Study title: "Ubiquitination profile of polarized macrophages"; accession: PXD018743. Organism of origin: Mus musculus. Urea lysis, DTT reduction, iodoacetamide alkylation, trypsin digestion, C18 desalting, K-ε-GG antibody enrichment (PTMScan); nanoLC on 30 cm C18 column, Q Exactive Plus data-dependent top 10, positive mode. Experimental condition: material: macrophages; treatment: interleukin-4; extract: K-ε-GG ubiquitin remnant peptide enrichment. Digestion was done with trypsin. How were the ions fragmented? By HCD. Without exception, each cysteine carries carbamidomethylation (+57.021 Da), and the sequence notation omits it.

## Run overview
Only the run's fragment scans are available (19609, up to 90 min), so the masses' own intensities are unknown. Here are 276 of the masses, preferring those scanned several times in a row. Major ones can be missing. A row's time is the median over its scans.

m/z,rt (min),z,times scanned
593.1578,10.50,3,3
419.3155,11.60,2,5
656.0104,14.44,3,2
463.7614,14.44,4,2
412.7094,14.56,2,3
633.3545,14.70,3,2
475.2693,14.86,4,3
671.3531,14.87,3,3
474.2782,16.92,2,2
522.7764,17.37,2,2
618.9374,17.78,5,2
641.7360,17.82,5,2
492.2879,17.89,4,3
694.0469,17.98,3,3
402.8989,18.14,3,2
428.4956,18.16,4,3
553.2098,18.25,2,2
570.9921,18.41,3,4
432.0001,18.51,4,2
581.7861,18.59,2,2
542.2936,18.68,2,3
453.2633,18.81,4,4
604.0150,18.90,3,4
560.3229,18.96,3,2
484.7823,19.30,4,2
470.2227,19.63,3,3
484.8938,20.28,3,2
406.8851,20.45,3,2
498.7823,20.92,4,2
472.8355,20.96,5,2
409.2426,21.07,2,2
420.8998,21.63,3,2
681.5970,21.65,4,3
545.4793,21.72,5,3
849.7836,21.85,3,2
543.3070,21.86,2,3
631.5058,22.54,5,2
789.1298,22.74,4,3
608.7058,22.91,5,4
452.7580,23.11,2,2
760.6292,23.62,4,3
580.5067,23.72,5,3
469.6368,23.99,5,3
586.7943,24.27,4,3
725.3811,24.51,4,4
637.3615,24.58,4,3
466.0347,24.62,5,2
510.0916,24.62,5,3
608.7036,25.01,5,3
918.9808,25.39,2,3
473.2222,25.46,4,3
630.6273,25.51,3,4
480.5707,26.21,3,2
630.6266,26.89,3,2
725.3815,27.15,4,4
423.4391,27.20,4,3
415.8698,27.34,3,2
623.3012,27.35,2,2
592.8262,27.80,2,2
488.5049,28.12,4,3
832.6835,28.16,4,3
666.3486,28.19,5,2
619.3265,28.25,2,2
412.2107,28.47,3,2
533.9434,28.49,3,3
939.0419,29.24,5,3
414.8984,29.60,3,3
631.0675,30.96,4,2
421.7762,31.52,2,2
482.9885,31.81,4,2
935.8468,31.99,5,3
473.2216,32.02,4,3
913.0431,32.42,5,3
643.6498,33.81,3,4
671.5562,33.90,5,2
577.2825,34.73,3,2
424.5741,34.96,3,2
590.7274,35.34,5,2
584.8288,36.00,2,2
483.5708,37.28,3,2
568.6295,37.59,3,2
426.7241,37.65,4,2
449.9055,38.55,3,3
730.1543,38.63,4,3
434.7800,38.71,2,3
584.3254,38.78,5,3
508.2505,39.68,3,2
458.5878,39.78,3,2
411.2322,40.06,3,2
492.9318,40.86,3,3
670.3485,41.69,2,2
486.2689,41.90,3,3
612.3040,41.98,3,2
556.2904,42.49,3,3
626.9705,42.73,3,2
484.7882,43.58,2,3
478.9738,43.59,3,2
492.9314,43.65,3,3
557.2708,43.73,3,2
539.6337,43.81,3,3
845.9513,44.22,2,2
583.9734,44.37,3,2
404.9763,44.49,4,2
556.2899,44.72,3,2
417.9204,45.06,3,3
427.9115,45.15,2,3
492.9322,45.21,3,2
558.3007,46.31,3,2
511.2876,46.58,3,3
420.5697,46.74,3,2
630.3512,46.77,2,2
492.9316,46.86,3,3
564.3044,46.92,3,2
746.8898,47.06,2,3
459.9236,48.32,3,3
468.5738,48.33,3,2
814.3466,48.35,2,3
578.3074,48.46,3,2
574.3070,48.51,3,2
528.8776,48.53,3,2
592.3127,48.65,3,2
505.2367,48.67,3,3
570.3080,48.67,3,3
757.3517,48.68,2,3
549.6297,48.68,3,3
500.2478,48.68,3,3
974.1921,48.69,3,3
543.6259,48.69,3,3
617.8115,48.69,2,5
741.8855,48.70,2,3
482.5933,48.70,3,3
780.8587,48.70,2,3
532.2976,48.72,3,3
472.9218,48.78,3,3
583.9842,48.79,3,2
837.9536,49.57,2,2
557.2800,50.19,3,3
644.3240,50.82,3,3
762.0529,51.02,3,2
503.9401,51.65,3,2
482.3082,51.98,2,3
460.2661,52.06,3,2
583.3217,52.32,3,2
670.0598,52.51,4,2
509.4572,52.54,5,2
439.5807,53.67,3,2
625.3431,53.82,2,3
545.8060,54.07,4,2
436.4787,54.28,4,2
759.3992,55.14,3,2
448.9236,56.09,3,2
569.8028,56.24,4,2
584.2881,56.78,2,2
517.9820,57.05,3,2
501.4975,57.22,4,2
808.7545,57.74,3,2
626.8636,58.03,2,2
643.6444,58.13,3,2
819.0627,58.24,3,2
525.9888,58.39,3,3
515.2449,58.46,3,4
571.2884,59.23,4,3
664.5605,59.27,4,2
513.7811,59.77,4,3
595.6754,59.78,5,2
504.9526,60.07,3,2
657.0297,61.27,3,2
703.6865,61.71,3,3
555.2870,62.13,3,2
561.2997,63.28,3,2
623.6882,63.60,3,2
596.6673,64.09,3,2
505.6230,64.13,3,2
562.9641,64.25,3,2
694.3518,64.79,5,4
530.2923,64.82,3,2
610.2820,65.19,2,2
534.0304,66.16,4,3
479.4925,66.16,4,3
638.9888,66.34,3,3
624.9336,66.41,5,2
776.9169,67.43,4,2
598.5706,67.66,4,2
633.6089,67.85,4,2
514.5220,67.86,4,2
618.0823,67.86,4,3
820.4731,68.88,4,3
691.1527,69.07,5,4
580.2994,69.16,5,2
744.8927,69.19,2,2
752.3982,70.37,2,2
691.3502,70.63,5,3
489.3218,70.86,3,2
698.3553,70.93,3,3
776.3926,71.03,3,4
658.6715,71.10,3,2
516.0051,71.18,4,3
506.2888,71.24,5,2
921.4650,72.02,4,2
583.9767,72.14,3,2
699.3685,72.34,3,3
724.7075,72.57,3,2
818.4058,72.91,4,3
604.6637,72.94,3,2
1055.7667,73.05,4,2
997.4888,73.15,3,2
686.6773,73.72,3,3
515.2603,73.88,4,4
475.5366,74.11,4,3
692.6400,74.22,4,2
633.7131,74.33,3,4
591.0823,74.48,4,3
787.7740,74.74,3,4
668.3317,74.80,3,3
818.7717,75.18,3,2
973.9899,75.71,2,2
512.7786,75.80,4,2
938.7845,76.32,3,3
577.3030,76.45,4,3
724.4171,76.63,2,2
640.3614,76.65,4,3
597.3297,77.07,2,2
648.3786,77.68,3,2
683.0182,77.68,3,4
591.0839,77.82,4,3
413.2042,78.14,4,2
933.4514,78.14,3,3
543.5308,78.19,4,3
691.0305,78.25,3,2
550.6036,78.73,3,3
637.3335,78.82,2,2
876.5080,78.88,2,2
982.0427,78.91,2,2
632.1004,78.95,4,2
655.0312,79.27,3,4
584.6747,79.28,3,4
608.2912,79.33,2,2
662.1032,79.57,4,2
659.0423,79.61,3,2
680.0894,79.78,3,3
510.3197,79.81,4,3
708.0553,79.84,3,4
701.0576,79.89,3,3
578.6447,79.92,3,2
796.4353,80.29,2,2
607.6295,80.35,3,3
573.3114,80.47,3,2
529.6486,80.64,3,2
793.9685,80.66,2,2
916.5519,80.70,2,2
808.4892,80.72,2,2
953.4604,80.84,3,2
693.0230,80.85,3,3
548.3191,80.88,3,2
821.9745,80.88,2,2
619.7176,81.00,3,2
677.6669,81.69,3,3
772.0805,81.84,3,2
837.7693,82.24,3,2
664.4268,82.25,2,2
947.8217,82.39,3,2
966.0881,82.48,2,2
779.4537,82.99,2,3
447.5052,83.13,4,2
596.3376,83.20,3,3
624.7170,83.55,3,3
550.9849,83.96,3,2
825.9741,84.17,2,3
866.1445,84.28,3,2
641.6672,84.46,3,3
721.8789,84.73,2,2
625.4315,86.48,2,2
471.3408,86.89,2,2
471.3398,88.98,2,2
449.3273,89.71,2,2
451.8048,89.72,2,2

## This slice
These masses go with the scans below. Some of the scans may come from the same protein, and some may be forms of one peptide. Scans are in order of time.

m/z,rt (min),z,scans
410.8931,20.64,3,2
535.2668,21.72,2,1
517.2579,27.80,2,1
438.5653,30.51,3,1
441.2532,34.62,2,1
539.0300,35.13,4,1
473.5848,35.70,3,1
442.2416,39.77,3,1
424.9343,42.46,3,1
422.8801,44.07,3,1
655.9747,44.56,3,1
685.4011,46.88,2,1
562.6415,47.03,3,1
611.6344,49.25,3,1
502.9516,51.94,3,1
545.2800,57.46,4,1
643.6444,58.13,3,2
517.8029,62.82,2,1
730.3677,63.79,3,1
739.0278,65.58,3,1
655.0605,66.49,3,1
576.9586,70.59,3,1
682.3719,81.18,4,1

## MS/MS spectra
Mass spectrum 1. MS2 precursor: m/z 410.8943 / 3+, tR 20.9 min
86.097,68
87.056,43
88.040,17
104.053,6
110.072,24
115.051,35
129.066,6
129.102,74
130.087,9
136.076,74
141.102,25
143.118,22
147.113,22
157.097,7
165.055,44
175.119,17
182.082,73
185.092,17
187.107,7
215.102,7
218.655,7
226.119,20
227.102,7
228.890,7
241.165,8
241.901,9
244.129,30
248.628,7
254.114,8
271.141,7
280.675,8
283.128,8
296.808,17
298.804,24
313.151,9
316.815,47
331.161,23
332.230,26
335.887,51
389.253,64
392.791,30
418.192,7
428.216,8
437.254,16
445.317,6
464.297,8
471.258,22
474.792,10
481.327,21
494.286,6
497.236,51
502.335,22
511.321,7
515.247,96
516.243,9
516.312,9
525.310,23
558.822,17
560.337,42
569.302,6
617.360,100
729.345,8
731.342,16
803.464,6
Plausible peptides:
- KDPSSVDIK(gg)K - 0.99
From: Tyrosine-protein phosphatase non-receptor type 1 (Ptpn1, P35821)
Fragment annotation:
  86.097 imm L/I
  88.040 imm D
  129.102 y1-H2O
  130.087 y1-NH3
  147.113 y1
  226.119 b2-H2O
  227.102 b2-NH3
  244.129 b2
  389.253 y2
  428.216 b4
  471.258 DIK(gg) internal
  494.286 y8++
  497.236 b5-H2O
  502.335 y3
  515.247 b5
  617.360 y4
  729.345 b7
  803.464 y6

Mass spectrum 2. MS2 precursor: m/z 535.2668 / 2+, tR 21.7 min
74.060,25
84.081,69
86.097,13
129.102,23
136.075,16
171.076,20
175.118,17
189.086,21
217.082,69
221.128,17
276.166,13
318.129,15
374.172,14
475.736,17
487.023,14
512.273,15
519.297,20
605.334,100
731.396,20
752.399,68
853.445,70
Plausible peptides:
- TDTFSK(gg)TR - 0.99
From: 1-phosphatidylinositol 3-phosphate 5-kinase (Pikfyve, Q9Z1T6)
Fragment annotation:
  74.060 a1
  175.118 y1
  189.086 a2
  217.082 b2
  276.166 y2
  318.129 b3
  475.736 y7-H2O++
  605.334 y4
  752.399 y5
  853.445 y6

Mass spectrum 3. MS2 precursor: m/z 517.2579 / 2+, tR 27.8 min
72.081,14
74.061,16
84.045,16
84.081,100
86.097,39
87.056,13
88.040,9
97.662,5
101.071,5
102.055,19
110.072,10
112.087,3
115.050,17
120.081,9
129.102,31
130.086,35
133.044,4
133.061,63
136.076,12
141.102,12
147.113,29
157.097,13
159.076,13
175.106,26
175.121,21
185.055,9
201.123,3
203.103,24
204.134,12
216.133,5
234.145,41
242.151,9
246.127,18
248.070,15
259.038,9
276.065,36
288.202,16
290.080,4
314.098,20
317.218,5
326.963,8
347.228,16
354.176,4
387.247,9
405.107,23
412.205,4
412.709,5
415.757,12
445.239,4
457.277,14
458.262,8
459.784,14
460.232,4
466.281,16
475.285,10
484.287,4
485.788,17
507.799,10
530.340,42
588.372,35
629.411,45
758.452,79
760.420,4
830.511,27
Plausible peptides:
- DCEVK(gg)LR - 0.99
From: Cell division control protein 6 homolog (Cdc6, O89033)
Fragment annotation:
  72.081 imm V
  84.045 imm E-H2O
  86.097 imm L/I
  88.040 a1
  102.055 imm E
  112.087 imm R-NH3
  133.044 imm C(cam)
  175.121 y1
  248.070 a2
  276.065 b2
  288.202 y2
  405.107 b3
  530.340 y3
  629.411 y4
  758.452 y5

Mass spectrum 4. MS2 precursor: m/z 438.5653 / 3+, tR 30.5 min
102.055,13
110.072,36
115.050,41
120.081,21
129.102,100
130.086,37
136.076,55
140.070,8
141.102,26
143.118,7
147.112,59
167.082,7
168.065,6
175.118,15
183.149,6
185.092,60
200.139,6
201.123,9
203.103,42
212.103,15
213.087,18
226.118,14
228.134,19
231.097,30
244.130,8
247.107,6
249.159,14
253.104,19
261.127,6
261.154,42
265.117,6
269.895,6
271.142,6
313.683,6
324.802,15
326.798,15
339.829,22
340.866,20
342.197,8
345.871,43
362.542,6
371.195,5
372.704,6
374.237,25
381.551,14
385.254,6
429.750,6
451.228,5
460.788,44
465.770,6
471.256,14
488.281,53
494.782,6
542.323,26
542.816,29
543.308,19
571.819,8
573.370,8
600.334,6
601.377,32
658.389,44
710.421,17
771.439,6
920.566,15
Plausible peptides:
- DPNSK(gg)GLNLNK - 0.99
From: Glutathione reductase, mitochondrial (Gsr, P47791)
Fragment annotation:
  129.102 y1-H2O
  130.086 y1-NH3
  147.112 y1
  185.092 a2
  213.087 b2
  244.130 y2-NH3
  261.154 y2
  374.237 y3
  471.256 y4-NH3
  488.281 y4
  601.377 y5
  658.389 y6

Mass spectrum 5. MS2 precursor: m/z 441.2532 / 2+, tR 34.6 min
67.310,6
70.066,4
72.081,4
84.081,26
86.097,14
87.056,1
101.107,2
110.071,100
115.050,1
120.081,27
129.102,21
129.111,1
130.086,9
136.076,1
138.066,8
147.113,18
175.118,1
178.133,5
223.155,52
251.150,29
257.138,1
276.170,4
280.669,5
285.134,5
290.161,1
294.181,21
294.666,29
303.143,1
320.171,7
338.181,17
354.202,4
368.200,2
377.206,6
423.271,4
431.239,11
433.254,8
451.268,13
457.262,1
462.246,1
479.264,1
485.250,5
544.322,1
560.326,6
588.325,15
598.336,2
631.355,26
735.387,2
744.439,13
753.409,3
Plausible peptides:
- HISIHFK - 0.99
From: Biliverdin reductase A (Blvra, Q9CY64)
Fragment annotation:
  84.081 imm K-NH3
  86.097 imm L/I
  101.107 imm K
  110.071 imm H
  120.081 imm F
  129.102 y1-H2O
  130.086 y1-NH3
  147.113 y1
  223.155 a2
  251.150 b2
  257.138 HF-CO internal
  276.170 y2-H2O
  285.134 HF internal
  294.181 y2
  294.666 b5++
  320.171 b3-H2O
  338.181 b3
  368.200 b6++
  423.271 a4
  431.239 y3
  433.254 b4-H2O
  451.268 b4
  485.250 SIHF internal
  544.322 y4
  560.326 a5
  588.325 b5
  631.355 y5
  735.387 b6
  744.439 y6

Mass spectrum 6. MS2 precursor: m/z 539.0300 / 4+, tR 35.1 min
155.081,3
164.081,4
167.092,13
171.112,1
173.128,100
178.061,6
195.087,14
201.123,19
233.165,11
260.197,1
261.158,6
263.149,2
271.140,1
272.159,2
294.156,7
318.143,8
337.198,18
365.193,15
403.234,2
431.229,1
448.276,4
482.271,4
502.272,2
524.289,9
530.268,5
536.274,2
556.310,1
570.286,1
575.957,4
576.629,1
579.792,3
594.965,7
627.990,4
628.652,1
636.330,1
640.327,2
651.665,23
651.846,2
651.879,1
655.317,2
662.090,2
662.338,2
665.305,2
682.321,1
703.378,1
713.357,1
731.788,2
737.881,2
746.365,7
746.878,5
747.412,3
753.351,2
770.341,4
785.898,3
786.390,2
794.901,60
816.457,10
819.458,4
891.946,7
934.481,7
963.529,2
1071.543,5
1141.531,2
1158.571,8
Plausible peptides:
- SLAVGHPGYISHDK(gg)ETSIK - 0.99
From: Folliculin (Flcn, Q8QZS3)
Fragment annotation:
  155.081 PG internal
  167.092 GH-CO internal
  171.112 AV internal
  173.128 a2
  195.087 GH internal
  201.123 b2
  260.197 y2
  272.159 b3
  294.156 VGH internal
  318.143 PGY internal
  365.193 AVGH internal
  431.229 PGYI internal
  448.276 y4
  530.268 y13+++
  536.274 y8++
  575.957 y14+++
  579.792 y9++
  594.965 y15+++
  627.990 y16+++
  636.330 y10++
  651.665 y17+++
  655.317 PGYISH internal
  785.898 y13-H2O++
  786.390 y13-NH3++
  794.901 y13++
  819.458 y6
  891.946 y15++
  934.481 y7
  1071.543 y8
  1158.571 y9

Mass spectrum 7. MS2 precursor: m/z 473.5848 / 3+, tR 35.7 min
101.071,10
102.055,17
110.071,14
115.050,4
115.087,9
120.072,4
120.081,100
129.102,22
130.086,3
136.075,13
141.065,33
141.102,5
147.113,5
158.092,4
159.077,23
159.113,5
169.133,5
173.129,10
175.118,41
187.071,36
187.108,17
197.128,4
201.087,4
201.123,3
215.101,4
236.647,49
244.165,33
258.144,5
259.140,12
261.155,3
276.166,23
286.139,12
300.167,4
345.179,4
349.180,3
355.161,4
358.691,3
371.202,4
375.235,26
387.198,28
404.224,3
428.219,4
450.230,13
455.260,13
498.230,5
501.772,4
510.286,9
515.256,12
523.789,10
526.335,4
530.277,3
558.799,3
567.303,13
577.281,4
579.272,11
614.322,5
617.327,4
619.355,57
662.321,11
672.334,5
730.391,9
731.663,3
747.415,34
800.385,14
Plausible peptides:
- ADVSGK(gg)QFPVTR - 0.99
From: Translocon-associated protein subunit delta (Ssr4, Q62186)
Fragment annotation:
  101.071 imm Q
  120.081 imm F
  158.092 y1-NH3
  159.077 a2
  159.113 VS-CO internal
  169.133 PV-CO internal
  173.129 VT-CO internal
  175.118 y1
  187.071 b2
  187.108 VS internal
  197.128 PV internal
  201.123 VT internal
  215.101 DV internal
  236.647 y4++
  258.144 a3
  259.140 y2-NH3
  276.166 y2
  286.139 b3
  300.167 GK(gg) internal
  355.161 b4-H2O
  371.202 K(gg)Q internal
  375.235 y3
  387.198 SGK(gg) internal
  455.260 y4-NH3
  515.256 SGK(gg)Q internal
  523.789 y8++
  567.303 y9++
  619.355 y5
  672.334 b6
  730.391 y6-NH3
  747.415 y6
  800.385 b7

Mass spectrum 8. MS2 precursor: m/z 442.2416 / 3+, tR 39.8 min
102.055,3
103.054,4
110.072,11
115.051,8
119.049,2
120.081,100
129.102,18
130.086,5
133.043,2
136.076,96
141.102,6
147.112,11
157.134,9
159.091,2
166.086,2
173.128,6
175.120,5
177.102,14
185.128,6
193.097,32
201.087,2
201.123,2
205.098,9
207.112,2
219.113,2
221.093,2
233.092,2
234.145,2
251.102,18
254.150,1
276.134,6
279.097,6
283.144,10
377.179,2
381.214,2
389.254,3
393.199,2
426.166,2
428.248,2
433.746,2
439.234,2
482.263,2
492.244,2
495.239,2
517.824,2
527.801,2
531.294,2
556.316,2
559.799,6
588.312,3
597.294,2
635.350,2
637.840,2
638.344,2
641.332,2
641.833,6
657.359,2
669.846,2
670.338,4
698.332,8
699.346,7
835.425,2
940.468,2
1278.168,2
Plausible peptides:
- LASLK(gg)TDTFSK - 0.99
From: 1-phosphatidylinositol 3-phosphate 5-kinase (Pikfyve, Q9Z1T6)
Fragment annotation:
  120.081 imm F
  129.102 y1-H2O
  130.086 y1-NH3
  147.112 y1
  157.134 a2
  185.128 b2
  234.145 y2
  254.150 b3-H2O
  381.214 y3
  482.263 y4
  597.294 y5
  698.332 y6
  940.468 y7

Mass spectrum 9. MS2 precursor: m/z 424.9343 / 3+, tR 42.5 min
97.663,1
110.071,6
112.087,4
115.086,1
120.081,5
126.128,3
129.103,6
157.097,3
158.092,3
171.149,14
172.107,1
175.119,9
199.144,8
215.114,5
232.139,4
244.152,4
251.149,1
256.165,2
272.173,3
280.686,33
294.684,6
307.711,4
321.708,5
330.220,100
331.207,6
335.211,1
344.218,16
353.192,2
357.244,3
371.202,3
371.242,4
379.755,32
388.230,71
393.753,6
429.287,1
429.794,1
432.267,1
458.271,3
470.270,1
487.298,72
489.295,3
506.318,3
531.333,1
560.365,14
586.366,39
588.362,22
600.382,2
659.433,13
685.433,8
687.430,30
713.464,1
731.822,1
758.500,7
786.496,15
Plausible peptides:
- RKFGVVVVGVGR - 0.99
From: Biliverdin reductase A (Blvra, Q9CY64)
Fragment annotation:
  112.087 imm R-NH3
  120.081 imm F
  129.103 GV-CO internal
  157.097 GV internal
  158.092 y1-NH3
  171.149 VV-CO internal
  175.119 y1
  199.144 VV internal
  215.114 y2-NH3
  232.139 y2
  244.152 y5++
  256.165 GVV internal
  294.684 b5++
  331.207 y3
  335.211 b6-H2O++
  344.218 b6++
  371.202 y4-NH3
  388.230 y4
  393.753 b7++
  432.267 b3
  470.270 y5-NH3
  487.298 y5
  489.295 b4
  560.365 a5
  586.366 y6
  588.362 b5
  659.433 a6
  685.433 y7
  687.430 b6
  758.500 a7
  786.496 b7

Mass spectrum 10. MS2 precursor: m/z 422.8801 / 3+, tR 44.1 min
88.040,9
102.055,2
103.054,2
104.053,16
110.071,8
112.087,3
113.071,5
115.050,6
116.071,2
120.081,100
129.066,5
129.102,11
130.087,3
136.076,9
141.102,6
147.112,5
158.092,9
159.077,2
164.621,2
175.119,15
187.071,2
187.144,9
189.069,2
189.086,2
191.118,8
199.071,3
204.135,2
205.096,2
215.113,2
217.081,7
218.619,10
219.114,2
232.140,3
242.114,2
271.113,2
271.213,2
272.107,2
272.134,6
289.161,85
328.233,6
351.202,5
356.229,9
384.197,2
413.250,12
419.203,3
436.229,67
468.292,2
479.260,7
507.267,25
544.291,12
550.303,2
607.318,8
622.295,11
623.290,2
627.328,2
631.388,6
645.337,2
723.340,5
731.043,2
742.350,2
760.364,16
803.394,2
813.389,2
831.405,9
Plausible peptides:
- K(gg)LGMTDAFGGR - 0.99
From: Serpin B6 (Serpinb6, Q60854)
Fragment annotation:
  88.040 imm D
  104.053 imm M
  112.087 imm R-NH3
  115.050 GG internal
  120.081 imm F
  158.092 y1-NH3
  159.077 DA-CO internal
  175.119 y1
  187.071 DA internal
  189.069 GM internal
  189.086 TD-CO internal
  191.118 AF-CO internal
  199.071 TD-H2O internal
  205.096 FG internal
  215.113 y2-NH3
  217.081 TD internal
  218.619 y4++
  219.114 AF internal
  232.140 y2
  272.134 y3-NH3
  289.161 y3
  328.233 a2
  356.229 b2
  413.250 b3
  419.203 y4-NH3
  436.229 y4
  507.267 y5
  544.291 b4
  622.295 y6
  627.328 b5-H2O
  645.337 b5
  723.340 y7
  742.350 b6-H2O
  760.364 b6
  813.389 b7-H2O
  831.405 b7

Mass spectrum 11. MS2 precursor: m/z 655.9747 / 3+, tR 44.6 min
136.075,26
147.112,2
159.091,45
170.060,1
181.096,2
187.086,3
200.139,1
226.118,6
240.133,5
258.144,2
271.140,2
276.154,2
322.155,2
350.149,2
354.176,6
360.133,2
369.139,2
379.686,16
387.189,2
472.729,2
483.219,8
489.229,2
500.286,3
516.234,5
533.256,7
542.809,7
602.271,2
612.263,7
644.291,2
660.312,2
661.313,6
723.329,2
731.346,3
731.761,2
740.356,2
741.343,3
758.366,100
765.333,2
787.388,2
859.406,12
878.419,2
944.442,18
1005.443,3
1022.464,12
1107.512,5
Plausible peptides:
- GSLK(gg)CAQYWPQQEEK - 0.99
From: Tyrosine-protein phosphatase non-receptor type 1 (Ptpn1, P35821)
Fragment annotation:
  136.075 imm Y
  147.112 y1
  159.091 imm W
  226.118 PQ internal
  240.133 b3-H2O
  258.144 b3
  276.154 y2
  322.155 y5-H2O++
  350.149 YW internal
  354.176 PQQ internal
  360.133 CAQ internal
  379.686 y6++
  387.189 y3-H2O
  472.729 y7++
  483.219 PQQE internal
  500.286 b4
  516.234 y4-NH3
  533.256 y4
  602.271 K(gg)CAQ internal
  612.263 PQQEE internal
  644.291 y5-NH3
  660.312 b5
  661.313 y5
  731.346 b6
  740.356 y6-H2O
  741.343 y6-NH3
  758.366 y6
  859.406 b7
  944.442 y7
  1005.443 b8-NH3
  1022.464 b8
  1107.512 y8

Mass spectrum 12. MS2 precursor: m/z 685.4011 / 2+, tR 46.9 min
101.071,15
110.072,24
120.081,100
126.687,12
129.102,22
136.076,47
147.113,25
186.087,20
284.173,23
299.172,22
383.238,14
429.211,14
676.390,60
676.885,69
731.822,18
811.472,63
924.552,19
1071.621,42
Plausible peptides:
- QGLFLSK(gg)VVHK - 0.99
From: Serpin B6 (Serpinb6, Q60854)
Fragment annotation:
  101.071 a1
  110.072 imm H
  120.081 imm F
  129.102 y1-H2O
  147.113 y1
  186.087 b2
  284.173 y2
  299.172 b3
  383.238 y3
  429.211 b4-NH3
  676.390 parent-H2O++
  676.885 parent-NH3++
  811.472 y6
  924.552 y7
  1071.621 y8

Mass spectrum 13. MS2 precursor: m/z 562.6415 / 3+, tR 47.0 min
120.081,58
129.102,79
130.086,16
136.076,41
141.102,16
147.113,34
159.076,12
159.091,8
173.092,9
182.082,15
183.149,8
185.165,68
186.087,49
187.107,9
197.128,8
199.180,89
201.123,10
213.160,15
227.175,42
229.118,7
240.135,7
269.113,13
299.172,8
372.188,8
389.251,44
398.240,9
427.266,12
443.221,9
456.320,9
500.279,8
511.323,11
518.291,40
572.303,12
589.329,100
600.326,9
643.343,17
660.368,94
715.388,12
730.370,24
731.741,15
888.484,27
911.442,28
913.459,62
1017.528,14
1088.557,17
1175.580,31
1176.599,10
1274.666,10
Plausible peptides:
- LLGQVSAEDLAAEK(gg)K - 0.99
From: Biliverdin reductase A (Blvra, Q9CY64)
Fragment annotation:
  129.102 y1-H2O
  130.086 y1-NH3
  147.113 y1
  159.076 SA internal
  186.087 GQ internal
  187.107 VS internal
  199.180 a2
  201.123 DL-CO internal
  227.175 b2
  229.118 DL internal
  299.172 LGQ internal
  372.188 EK(gg) internal
  389.251 y2
  398.240 LGQV internal
  500.279 y3-H2O
  511.323 b5
  518.291 y3
  572.303 y4-NH3
  589.329 y4
  643.343 y5-NH3
  660.368 y5
  730.370 y13++
  888.484 y7
  913.459 b9
  1017.528 y8
  1088.557 y9
  1175.580 y10
  1274.666 y11

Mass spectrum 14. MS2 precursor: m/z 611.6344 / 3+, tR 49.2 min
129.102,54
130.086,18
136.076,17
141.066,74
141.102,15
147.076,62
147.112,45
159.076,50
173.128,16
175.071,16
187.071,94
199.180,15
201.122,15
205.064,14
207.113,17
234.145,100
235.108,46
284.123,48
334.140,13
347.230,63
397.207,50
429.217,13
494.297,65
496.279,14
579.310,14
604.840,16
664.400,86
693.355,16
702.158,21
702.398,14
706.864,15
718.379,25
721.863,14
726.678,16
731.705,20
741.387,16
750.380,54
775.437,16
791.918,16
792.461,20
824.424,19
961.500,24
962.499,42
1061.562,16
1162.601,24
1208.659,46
Plausible peptides:
- ADFSGM(ox)SSK(gg)QGLFLSK - 0.99
From: Serpin B6 (Serpinb6, Q60854)
Fragment annotation:
  129.102 y1-H2O
  130.086 y1-NH3
  147.076 SS-CO internal
  147.112 y1
  159.076 a2
  173.128 LS-CO internal
  175.071 SS internal
  187.071 b2
  201.122 LS internal
  205.064 GM(ox) internal
  207.113 FS-CO internal
  234.145 y2
  235.108 FS internal
  334.140 b3
  347.230 y3
  494.297 y4
  604.840 y10++
  664.400 y6
  706.864 y12++
  718.379 y13-CH4SO++
  750.380 y13++
  775.437 y7-NH3
  792.461 y7
  1208.659 y10

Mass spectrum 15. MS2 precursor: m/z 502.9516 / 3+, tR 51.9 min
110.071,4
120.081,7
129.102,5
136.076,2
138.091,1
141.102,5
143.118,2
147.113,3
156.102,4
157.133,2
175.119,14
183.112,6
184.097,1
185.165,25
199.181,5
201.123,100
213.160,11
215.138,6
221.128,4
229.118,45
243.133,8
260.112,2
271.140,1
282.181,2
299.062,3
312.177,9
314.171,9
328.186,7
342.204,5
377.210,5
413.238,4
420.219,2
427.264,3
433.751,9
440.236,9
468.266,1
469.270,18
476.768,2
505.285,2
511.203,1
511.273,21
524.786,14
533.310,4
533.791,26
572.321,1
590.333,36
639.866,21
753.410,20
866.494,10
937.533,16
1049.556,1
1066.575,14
Plausible peptides:
- DLVIEALK(gg)AQHR - 0.99
From: CTTNBP2 N-terminal-like protein (Cttnbp2nl, Q99LJ0)
Fragment annotation:
  110.071 imm H
  175.119 y1
  185.165 LV-CO internal
  201.123 a2
  213.160 LV internal
  215.138 IE-CO internal
  229.118 b2
  243.133 IE internal
  312.177 y2
  314.171 IEA internal
  328.186 b3
  342.204 VIE internal
  377.210 y5++
  413.238 VIEA internal
  427.264 ALK(gg) internal
  433.751 y6++
  440.236 y3
  469.270 y7++
  511.273 y4
  524.786 y8-H2O++
  533.791 y8++
  590.333 y9++
  639.866 y10++
  753.410 y5
  866.494 y6
  937.533 y7
  1049.556 y8-NH3
  1066.575 y8

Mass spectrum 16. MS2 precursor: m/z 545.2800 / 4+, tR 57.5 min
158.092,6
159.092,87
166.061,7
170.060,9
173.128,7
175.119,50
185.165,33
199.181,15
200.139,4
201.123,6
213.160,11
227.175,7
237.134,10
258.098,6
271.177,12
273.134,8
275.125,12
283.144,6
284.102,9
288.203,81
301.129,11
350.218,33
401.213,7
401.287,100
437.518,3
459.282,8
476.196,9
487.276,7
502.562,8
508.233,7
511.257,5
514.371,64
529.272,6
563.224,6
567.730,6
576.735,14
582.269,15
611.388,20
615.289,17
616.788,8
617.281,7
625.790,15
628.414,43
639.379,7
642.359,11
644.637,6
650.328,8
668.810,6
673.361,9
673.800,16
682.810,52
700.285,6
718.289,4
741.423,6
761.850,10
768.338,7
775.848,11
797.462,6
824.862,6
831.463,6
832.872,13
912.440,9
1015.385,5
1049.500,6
Plausible peptides:
- IVHHYFDHNSNWNLLIR - 0.99
From: Coiled-coil domain-containing protein 134 (Ccdc134, Q8C7V8)
Fragment annotation:
  158.092 y1-NH3
  159.092 imm W
  175.119 y1
  185.165 a2
  199.181 LL-CO internal
  213.160 b2
  227.175 LL internal
  237.134 VH internal
  271.177 y2-NH3
  273.134 HY-CO internal
  275.125 HH internal
  288.203 y2
  301.129 HY internal
  350.218 b3
  401.287 y3
  459.282 a4
  487.276 b4
  514.371 y4
  563.224 HYFD internal
  582.269 b9++
  611.388 y5-NH3
  616.788 b10-H2O++
  617.281 b10-NH3++
  625.790 b10++
  628.414 y5
  673.800 b11-H2O++
  682.810 b11++
  775.848 b12++
  797.462 y6-NH3
  832.872 b13++
  912.440 b7
  1049.500 b8

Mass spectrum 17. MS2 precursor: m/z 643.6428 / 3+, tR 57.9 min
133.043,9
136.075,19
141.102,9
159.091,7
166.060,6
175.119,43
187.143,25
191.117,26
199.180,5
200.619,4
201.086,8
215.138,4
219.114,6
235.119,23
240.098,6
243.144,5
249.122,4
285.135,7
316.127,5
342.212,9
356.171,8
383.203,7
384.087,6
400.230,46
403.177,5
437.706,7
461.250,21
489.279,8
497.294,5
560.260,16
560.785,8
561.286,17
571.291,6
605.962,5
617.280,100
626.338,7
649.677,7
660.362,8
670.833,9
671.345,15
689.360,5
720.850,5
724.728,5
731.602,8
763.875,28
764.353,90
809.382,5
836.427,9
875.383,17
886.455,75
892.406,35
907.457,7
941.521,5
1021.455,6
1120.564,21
Plausible peptides:
- AFK(gg)VFEAEQFGCPQR with an M+1 precursor - 0.99
From: Folliculin (Flcn, Q8QZS3)
Fragment annotation:
  133.043 imm C(cam)
  175.119 y1
  191.117 a2
  200.619 y3++
  201.086 EA internal
  219.114 b2
  342.212 K(gg)V internal
  383.203 y3-NH3
  400.230 y3
  461.250 b3
  489.279 FK(gg)V internal
  560.260 y4
  617.280 y5
  764.353 y6
  836.427 b6
  875.383 y7-NH3
  892.406 y7
  907.457 b7
  1021.455 y8

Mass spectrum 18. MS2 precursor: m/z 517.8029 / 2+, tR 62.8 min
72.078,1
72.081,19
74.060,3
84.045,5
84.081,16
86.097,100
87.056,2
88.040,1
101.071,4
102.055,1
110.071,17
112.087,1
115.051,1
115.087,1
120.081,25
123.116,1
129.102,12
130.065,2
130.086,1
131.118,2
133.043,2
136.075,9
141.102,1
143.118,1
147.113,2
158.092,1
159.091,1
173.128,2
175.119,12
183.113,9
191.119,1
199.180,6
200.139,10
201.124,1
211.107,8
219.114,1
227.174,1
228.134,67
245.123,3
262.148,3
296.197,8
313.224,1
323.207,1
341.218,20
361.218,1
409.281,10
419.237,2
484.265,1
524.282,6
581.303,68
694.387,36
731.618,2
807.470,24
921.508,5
Plausible peptides:
- LNLIGYVSR - 0.99
From: Biliverdin reductase A (Blvra, Q9CY64)
Fragment annotation:
  72.081 imm V
  86.097 imm L/I
  87.056 imm N
  112.087 imm R-NH3
  136.075 imm Y
  158.092 y1-NH3
  175.119 y1
  199.180 LI-CO internal
  200.139 a2
  211.107 b2-NH3
  227.174 LI internal
  228.134 b2
  245.123 y2-NH3
  262.148 y2
  313.224 a3
  323.207 b3-H2O
  341.218 b3
  361.218 y3
  524.282 y4
  581.303 y5
  694.387 y6
  807.470 y7
  921.508 y8

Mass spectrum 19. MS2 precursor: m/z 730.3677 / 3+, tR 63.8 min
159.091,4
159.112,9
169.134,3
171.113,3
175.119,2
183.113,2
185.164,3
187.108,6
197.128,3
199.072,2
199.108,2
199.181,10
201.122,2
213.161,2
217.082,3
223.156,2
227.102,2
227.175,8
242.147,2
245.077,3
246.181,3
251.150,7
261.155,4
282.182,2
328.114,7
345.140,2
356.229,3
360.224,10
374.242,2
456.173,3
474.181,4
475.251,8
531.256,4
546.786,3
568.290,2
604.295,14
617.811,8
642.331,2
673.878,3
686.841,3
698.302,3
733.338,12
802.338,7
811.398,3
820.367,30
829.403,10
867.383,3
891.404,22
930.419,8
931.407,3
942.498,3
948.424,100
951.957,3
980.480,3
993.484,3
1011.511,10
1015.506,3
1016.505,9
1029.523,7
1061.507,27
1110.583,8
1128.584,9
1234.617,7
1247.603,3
Plausible peptides:
- EDTQK(gg)LLSVLGASEEDNVK - 0.99
From: Folliculin (Flcn, Q8QZS3)
Fragment annotation:
  159.112 SV-CO internal
  171.113 LG internal
  183.113 LS-H2O internal
  185.164 VL-CO internal
  187.108 SV internal
  199.181 LL-CO internal
  201.122 LS internal
  213.161 VL internal
  217.082 a2
  227.175 LL internal
  242.147 LGA internal
  245.077 b2
  246.181 y2
  328.114 b3-H2O
  345.140 DTQ internal
  356.229 K(gg)L internal
  360.224 y3
  456.173 b4-H2O
  474.181 b4
  475.251 y4
  531.256 y10++
  604.295 y5
  698.302 b5-H2O
  733.338 y6
  811.398 b6-H2O
  820.367 y7
  829.403 b6
  891.404 y8
  930.419 y9-H2O
  931.407 y9-NH3
  942.498 b7
  948.424 y9
  1011.511 b8-H2O
  1029.523 b8
  1061.507 y10
  1110.583 b9-H2O
  1128.584 b9
  1247.603 y12

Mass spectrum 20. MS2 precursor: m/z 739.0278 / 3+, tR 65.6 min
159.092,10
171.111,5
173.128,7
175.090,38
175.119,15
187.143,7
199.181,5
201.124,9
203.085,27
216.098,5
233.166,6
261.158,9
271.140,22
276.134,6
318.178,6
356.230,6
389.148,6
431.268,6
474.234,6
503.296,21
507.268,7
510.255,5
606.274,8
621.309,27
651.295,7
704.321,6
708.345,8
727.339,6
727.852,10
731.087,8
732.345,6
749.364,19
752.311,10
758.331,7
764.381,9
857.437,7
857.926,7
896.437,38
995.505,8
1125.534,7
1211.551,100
Plausible peptides:
- AMEGIFIK(gg)PGADLSTGHDEL - 0.90
From: Stromal cell-derived factor 2-like protein 1 (Sdf2l1, Q9ESP1)
Fragment annotation:
  175.090 a2
  203.085 b2
  318.178 GIF internal
  389.148 b4
  503.296 FIK(gg) internal
  606.274 y12++
  727.339 y13++
  758.331 y7
  764.381 b14-NH3++
  1211.551 y12

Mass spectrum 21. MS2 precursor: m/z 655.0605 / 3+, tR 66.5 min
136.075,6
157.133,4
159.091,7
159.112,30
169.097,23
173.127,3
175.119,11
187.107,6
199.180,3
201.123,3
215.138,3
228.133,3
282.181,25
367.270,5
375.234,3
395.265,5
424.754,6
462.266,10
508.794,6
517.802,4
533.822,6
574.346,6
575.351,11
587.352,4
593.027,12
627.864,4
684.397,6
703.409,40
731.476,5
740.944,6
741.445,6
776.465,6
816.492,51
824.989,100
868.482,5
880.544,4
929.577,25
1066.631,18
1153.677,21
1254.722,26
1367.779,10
Plausible peptides:
- SVKPAIITSHLIQLSLSR - 0.99
From: Ribonuclease P protein subunit p38 (Rpp38, Q80UU2)
Fragment annotation:
  159.112 a2
  169.097 b2-H2O
  173.127 LS-CO internal
  175.119 y1
  187.107 b2
  201.123 LS internal
  215.138 IT internal
  282.181 PAI internal
  375.234 y3
  395.265 PAII internal
  462.266 y4
  508.794 b10-H2O++
  517.802 b10++
  533.822 y9++
  574.346 b11++
  575.351 y5
  593.027 y16+++
  627.864 y11++
  684.397 y12++
  703.409 y6
  740.944 y13++
  741.445 y13++ iso1
  776.465 y14++
  816.492 y7
  824.989 y15++
  929.577 y8
  1066.631 y9
  1153.677 y10
  1254.722 y11

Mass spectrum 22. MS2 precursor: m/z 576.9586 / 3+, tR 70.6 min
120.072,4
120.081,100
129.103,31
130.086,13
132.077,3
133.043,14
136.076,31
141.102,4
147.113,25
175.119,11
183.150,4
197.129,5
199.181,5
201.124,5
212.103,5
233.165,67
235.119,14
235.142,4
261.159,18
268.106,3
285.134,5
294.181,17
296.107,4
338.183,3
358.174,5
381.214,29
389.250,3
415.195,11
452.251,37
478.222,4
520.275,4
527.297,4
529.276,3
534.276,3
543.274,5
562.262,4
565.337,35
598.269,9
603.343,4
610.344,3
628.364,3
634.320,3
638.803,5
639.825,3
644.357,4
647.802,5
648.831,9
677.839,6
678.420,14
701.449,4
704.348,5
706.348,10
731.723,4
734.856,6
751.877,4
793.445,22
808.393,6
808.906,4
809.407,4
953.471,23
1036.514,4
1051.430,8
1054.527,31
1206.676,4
Plausible peptides:
- LFGDK(gg)TCDLLASFK - 0.99
From: Serpin B6 (Serpinb6, Q60854)
Fragment annotation:
  120.081 imm F
  129.103 y1-H2O
  130.086 y1-NH3
  133.043 imm C(cam)
  147.113 y1
  233.165 a2
  261.159 b2
  294.181 y2
  358.174 DK(gg) internal
  381.214 y3
  415.195 b4-H2O
  452.251 y4
  562.262 FGDK(gg) internal
  565.337 y5
  639.825 y10-H2O++
  648.831 y10++
  678.420 y6
  706.348 y11++
  734.856 y12++
  793.445 y7
  808.393 y13++
  953.471 y8
  1036.514 y9-H2O
  1054.527 y9

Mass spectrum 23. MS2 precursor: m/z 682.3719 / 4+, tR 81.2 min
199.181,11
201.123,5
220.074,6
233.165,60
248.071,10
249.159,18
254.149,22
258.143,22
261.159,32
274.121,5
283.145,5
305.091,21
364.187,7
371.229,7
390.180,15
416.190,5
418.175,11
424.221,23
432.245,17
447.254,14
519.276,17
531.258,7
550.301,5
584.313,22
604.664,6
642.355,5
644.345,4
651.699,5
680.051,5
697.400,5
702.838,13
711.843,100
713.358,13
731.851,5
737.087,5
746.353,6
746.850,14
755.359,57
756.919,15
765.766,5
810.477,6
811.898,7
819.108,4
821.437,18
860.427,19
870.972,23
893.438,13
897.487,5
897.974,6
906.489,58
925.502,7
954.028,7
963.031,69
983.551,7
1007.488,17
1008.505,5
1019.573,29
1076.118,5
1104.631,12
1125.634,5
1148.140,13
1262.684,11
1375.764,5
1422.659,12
Plausible peptides:
- ASICSGLLLAVEHLHSLDIIHSNVK - 0.99
From: Interleukin-1 receptor-associated kinase-like 2 (Irak2, Q8CFA1)
Fragment annotation:
  254.149 b3-H2O
  258.143 SGL internal
  305.091 CSG internal
  371.229 SGLL internal
  418.175 ICSG internal
  447.254 y4
  584.313 y5
  604.664 y16+++
  642.355 y17+++
  680.051 y18+++
  697.400 y6
  756.919 y13++
  765.766 y21+++
  810.477 y7
  819.108 y22+++
  821.437 y14++
  870.972 y15++
  897.487 b9-H2O
  897.974 y16-NH3++
  906.489 y16++
  925.502 y8
  954.028 y17-H2O++
  963.031 y17++
  1019.573 y18++
  1076.118 y19++
  1104.631 y20++
  1125.634 y10
  1148.140 y21++
  1262.684 y11
  1375.764 y12

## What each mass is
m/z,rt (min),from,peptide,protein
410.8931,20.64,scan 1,KDPSSVDIK(gg)K,Ptpn1
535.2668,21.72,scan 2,TDTFSK(gg)TR,Pikfyve
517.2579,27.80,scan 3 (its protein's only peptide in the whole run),DCEVK(gg)LR,Cdc6 (rests on one peptide)
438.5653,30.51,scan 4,DPNSK(gg)GLNLNK,Gsr
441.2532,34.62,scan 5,HISIHFK,Blvra
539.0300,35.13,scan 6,SLAVGHPGYISHDK(gg)ETSIK,Flcn
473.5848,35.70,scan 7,ADVSGK(gg)QFPVTR,Ssr4
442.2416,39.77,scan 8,LASLK(gg)TDTFSK,Pikfyve
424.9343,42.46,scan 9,RKFGVVVVGVGR,Blvra
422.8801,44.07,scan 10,K(gg)LGMTDAFGGR,Serpinb6
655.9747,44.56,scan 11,GSLK(gg)CAQYWPQQEEK,Ptpn1
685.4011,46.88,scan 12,QGLFLSK(gg)VVHK,Serpinb6
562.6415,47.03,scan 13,LLGQVSAEDLAAEK(gg)K,Blvra
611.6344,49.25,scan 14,ADFSGM(ox)SSK(gg)QGLFLSK,Serpinb6
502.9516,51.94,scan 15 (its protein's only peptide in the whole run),DLVIEALK(gg)AQHR,Cttnbp2nl (rests on one peptide)
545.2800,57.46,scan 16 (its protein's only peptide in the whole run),IVHHYFDHNSNWNLLIR,Ccdc134 (rests on one peptide)
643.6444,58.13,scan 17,AFK(gg)VFEAEQFGCPQR with an M+1 precursor,Flcn
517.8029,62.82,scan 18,LNLIGYVSR,Blvra
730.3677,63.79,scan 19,EDTQK(gg)LLSVLGASEEDNVK,Flcn
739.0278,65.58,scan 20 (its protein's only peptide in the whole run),AMEGIFIK(gg)PGADLSTGHDEL,Sdf2l1 (rests on one peptide)
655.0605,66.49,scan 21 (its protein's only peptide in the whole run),SVKPAIITSHLIQLSLSR,Rpp38 (rests on one peptide)
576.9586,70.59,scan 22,LFGDK(gg)TCDLLASFK,Serpinb6
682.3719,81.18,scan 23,ASICSGLLLAVEHLHSLDIIHSNVK,Irak2

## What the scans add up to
- Scans 1 and 11: 2 peptides of Tyrosine-protein phosphatase non-receptor type 1 (Ptpn1, P35821). These scans cover residues 117-131 and 239-248 of its 432 residues.
- Scans 2 and 8: 2 peptides of 1-phosphatidylinositol 3-phosphate 5-kinase (Pikfyve, Q9Z1T6). These scans cover residues 1430-1442 of its 2097 residues.
- Scans 5, 9, 13 and 18: 4 peptides of Biliverdin reductase A (Blvra, Q9CY64). These scans cover residues 7-18, 36-44, 227-233 and 261-275 of its 295 residues.
- Scans 6, 17 and 19: 3 peptides of Folliculin (Flcn, Q8QZS3). These scans cover residues 87-105, 204-218 and 530-548 of its 579 residues.
- Scans 10, 12, 14 and 22: 4 peptides of Serpin B6 (Serpinb6, Q60854). These scans cover residues 96-109 and 290-320 of its 378 residues.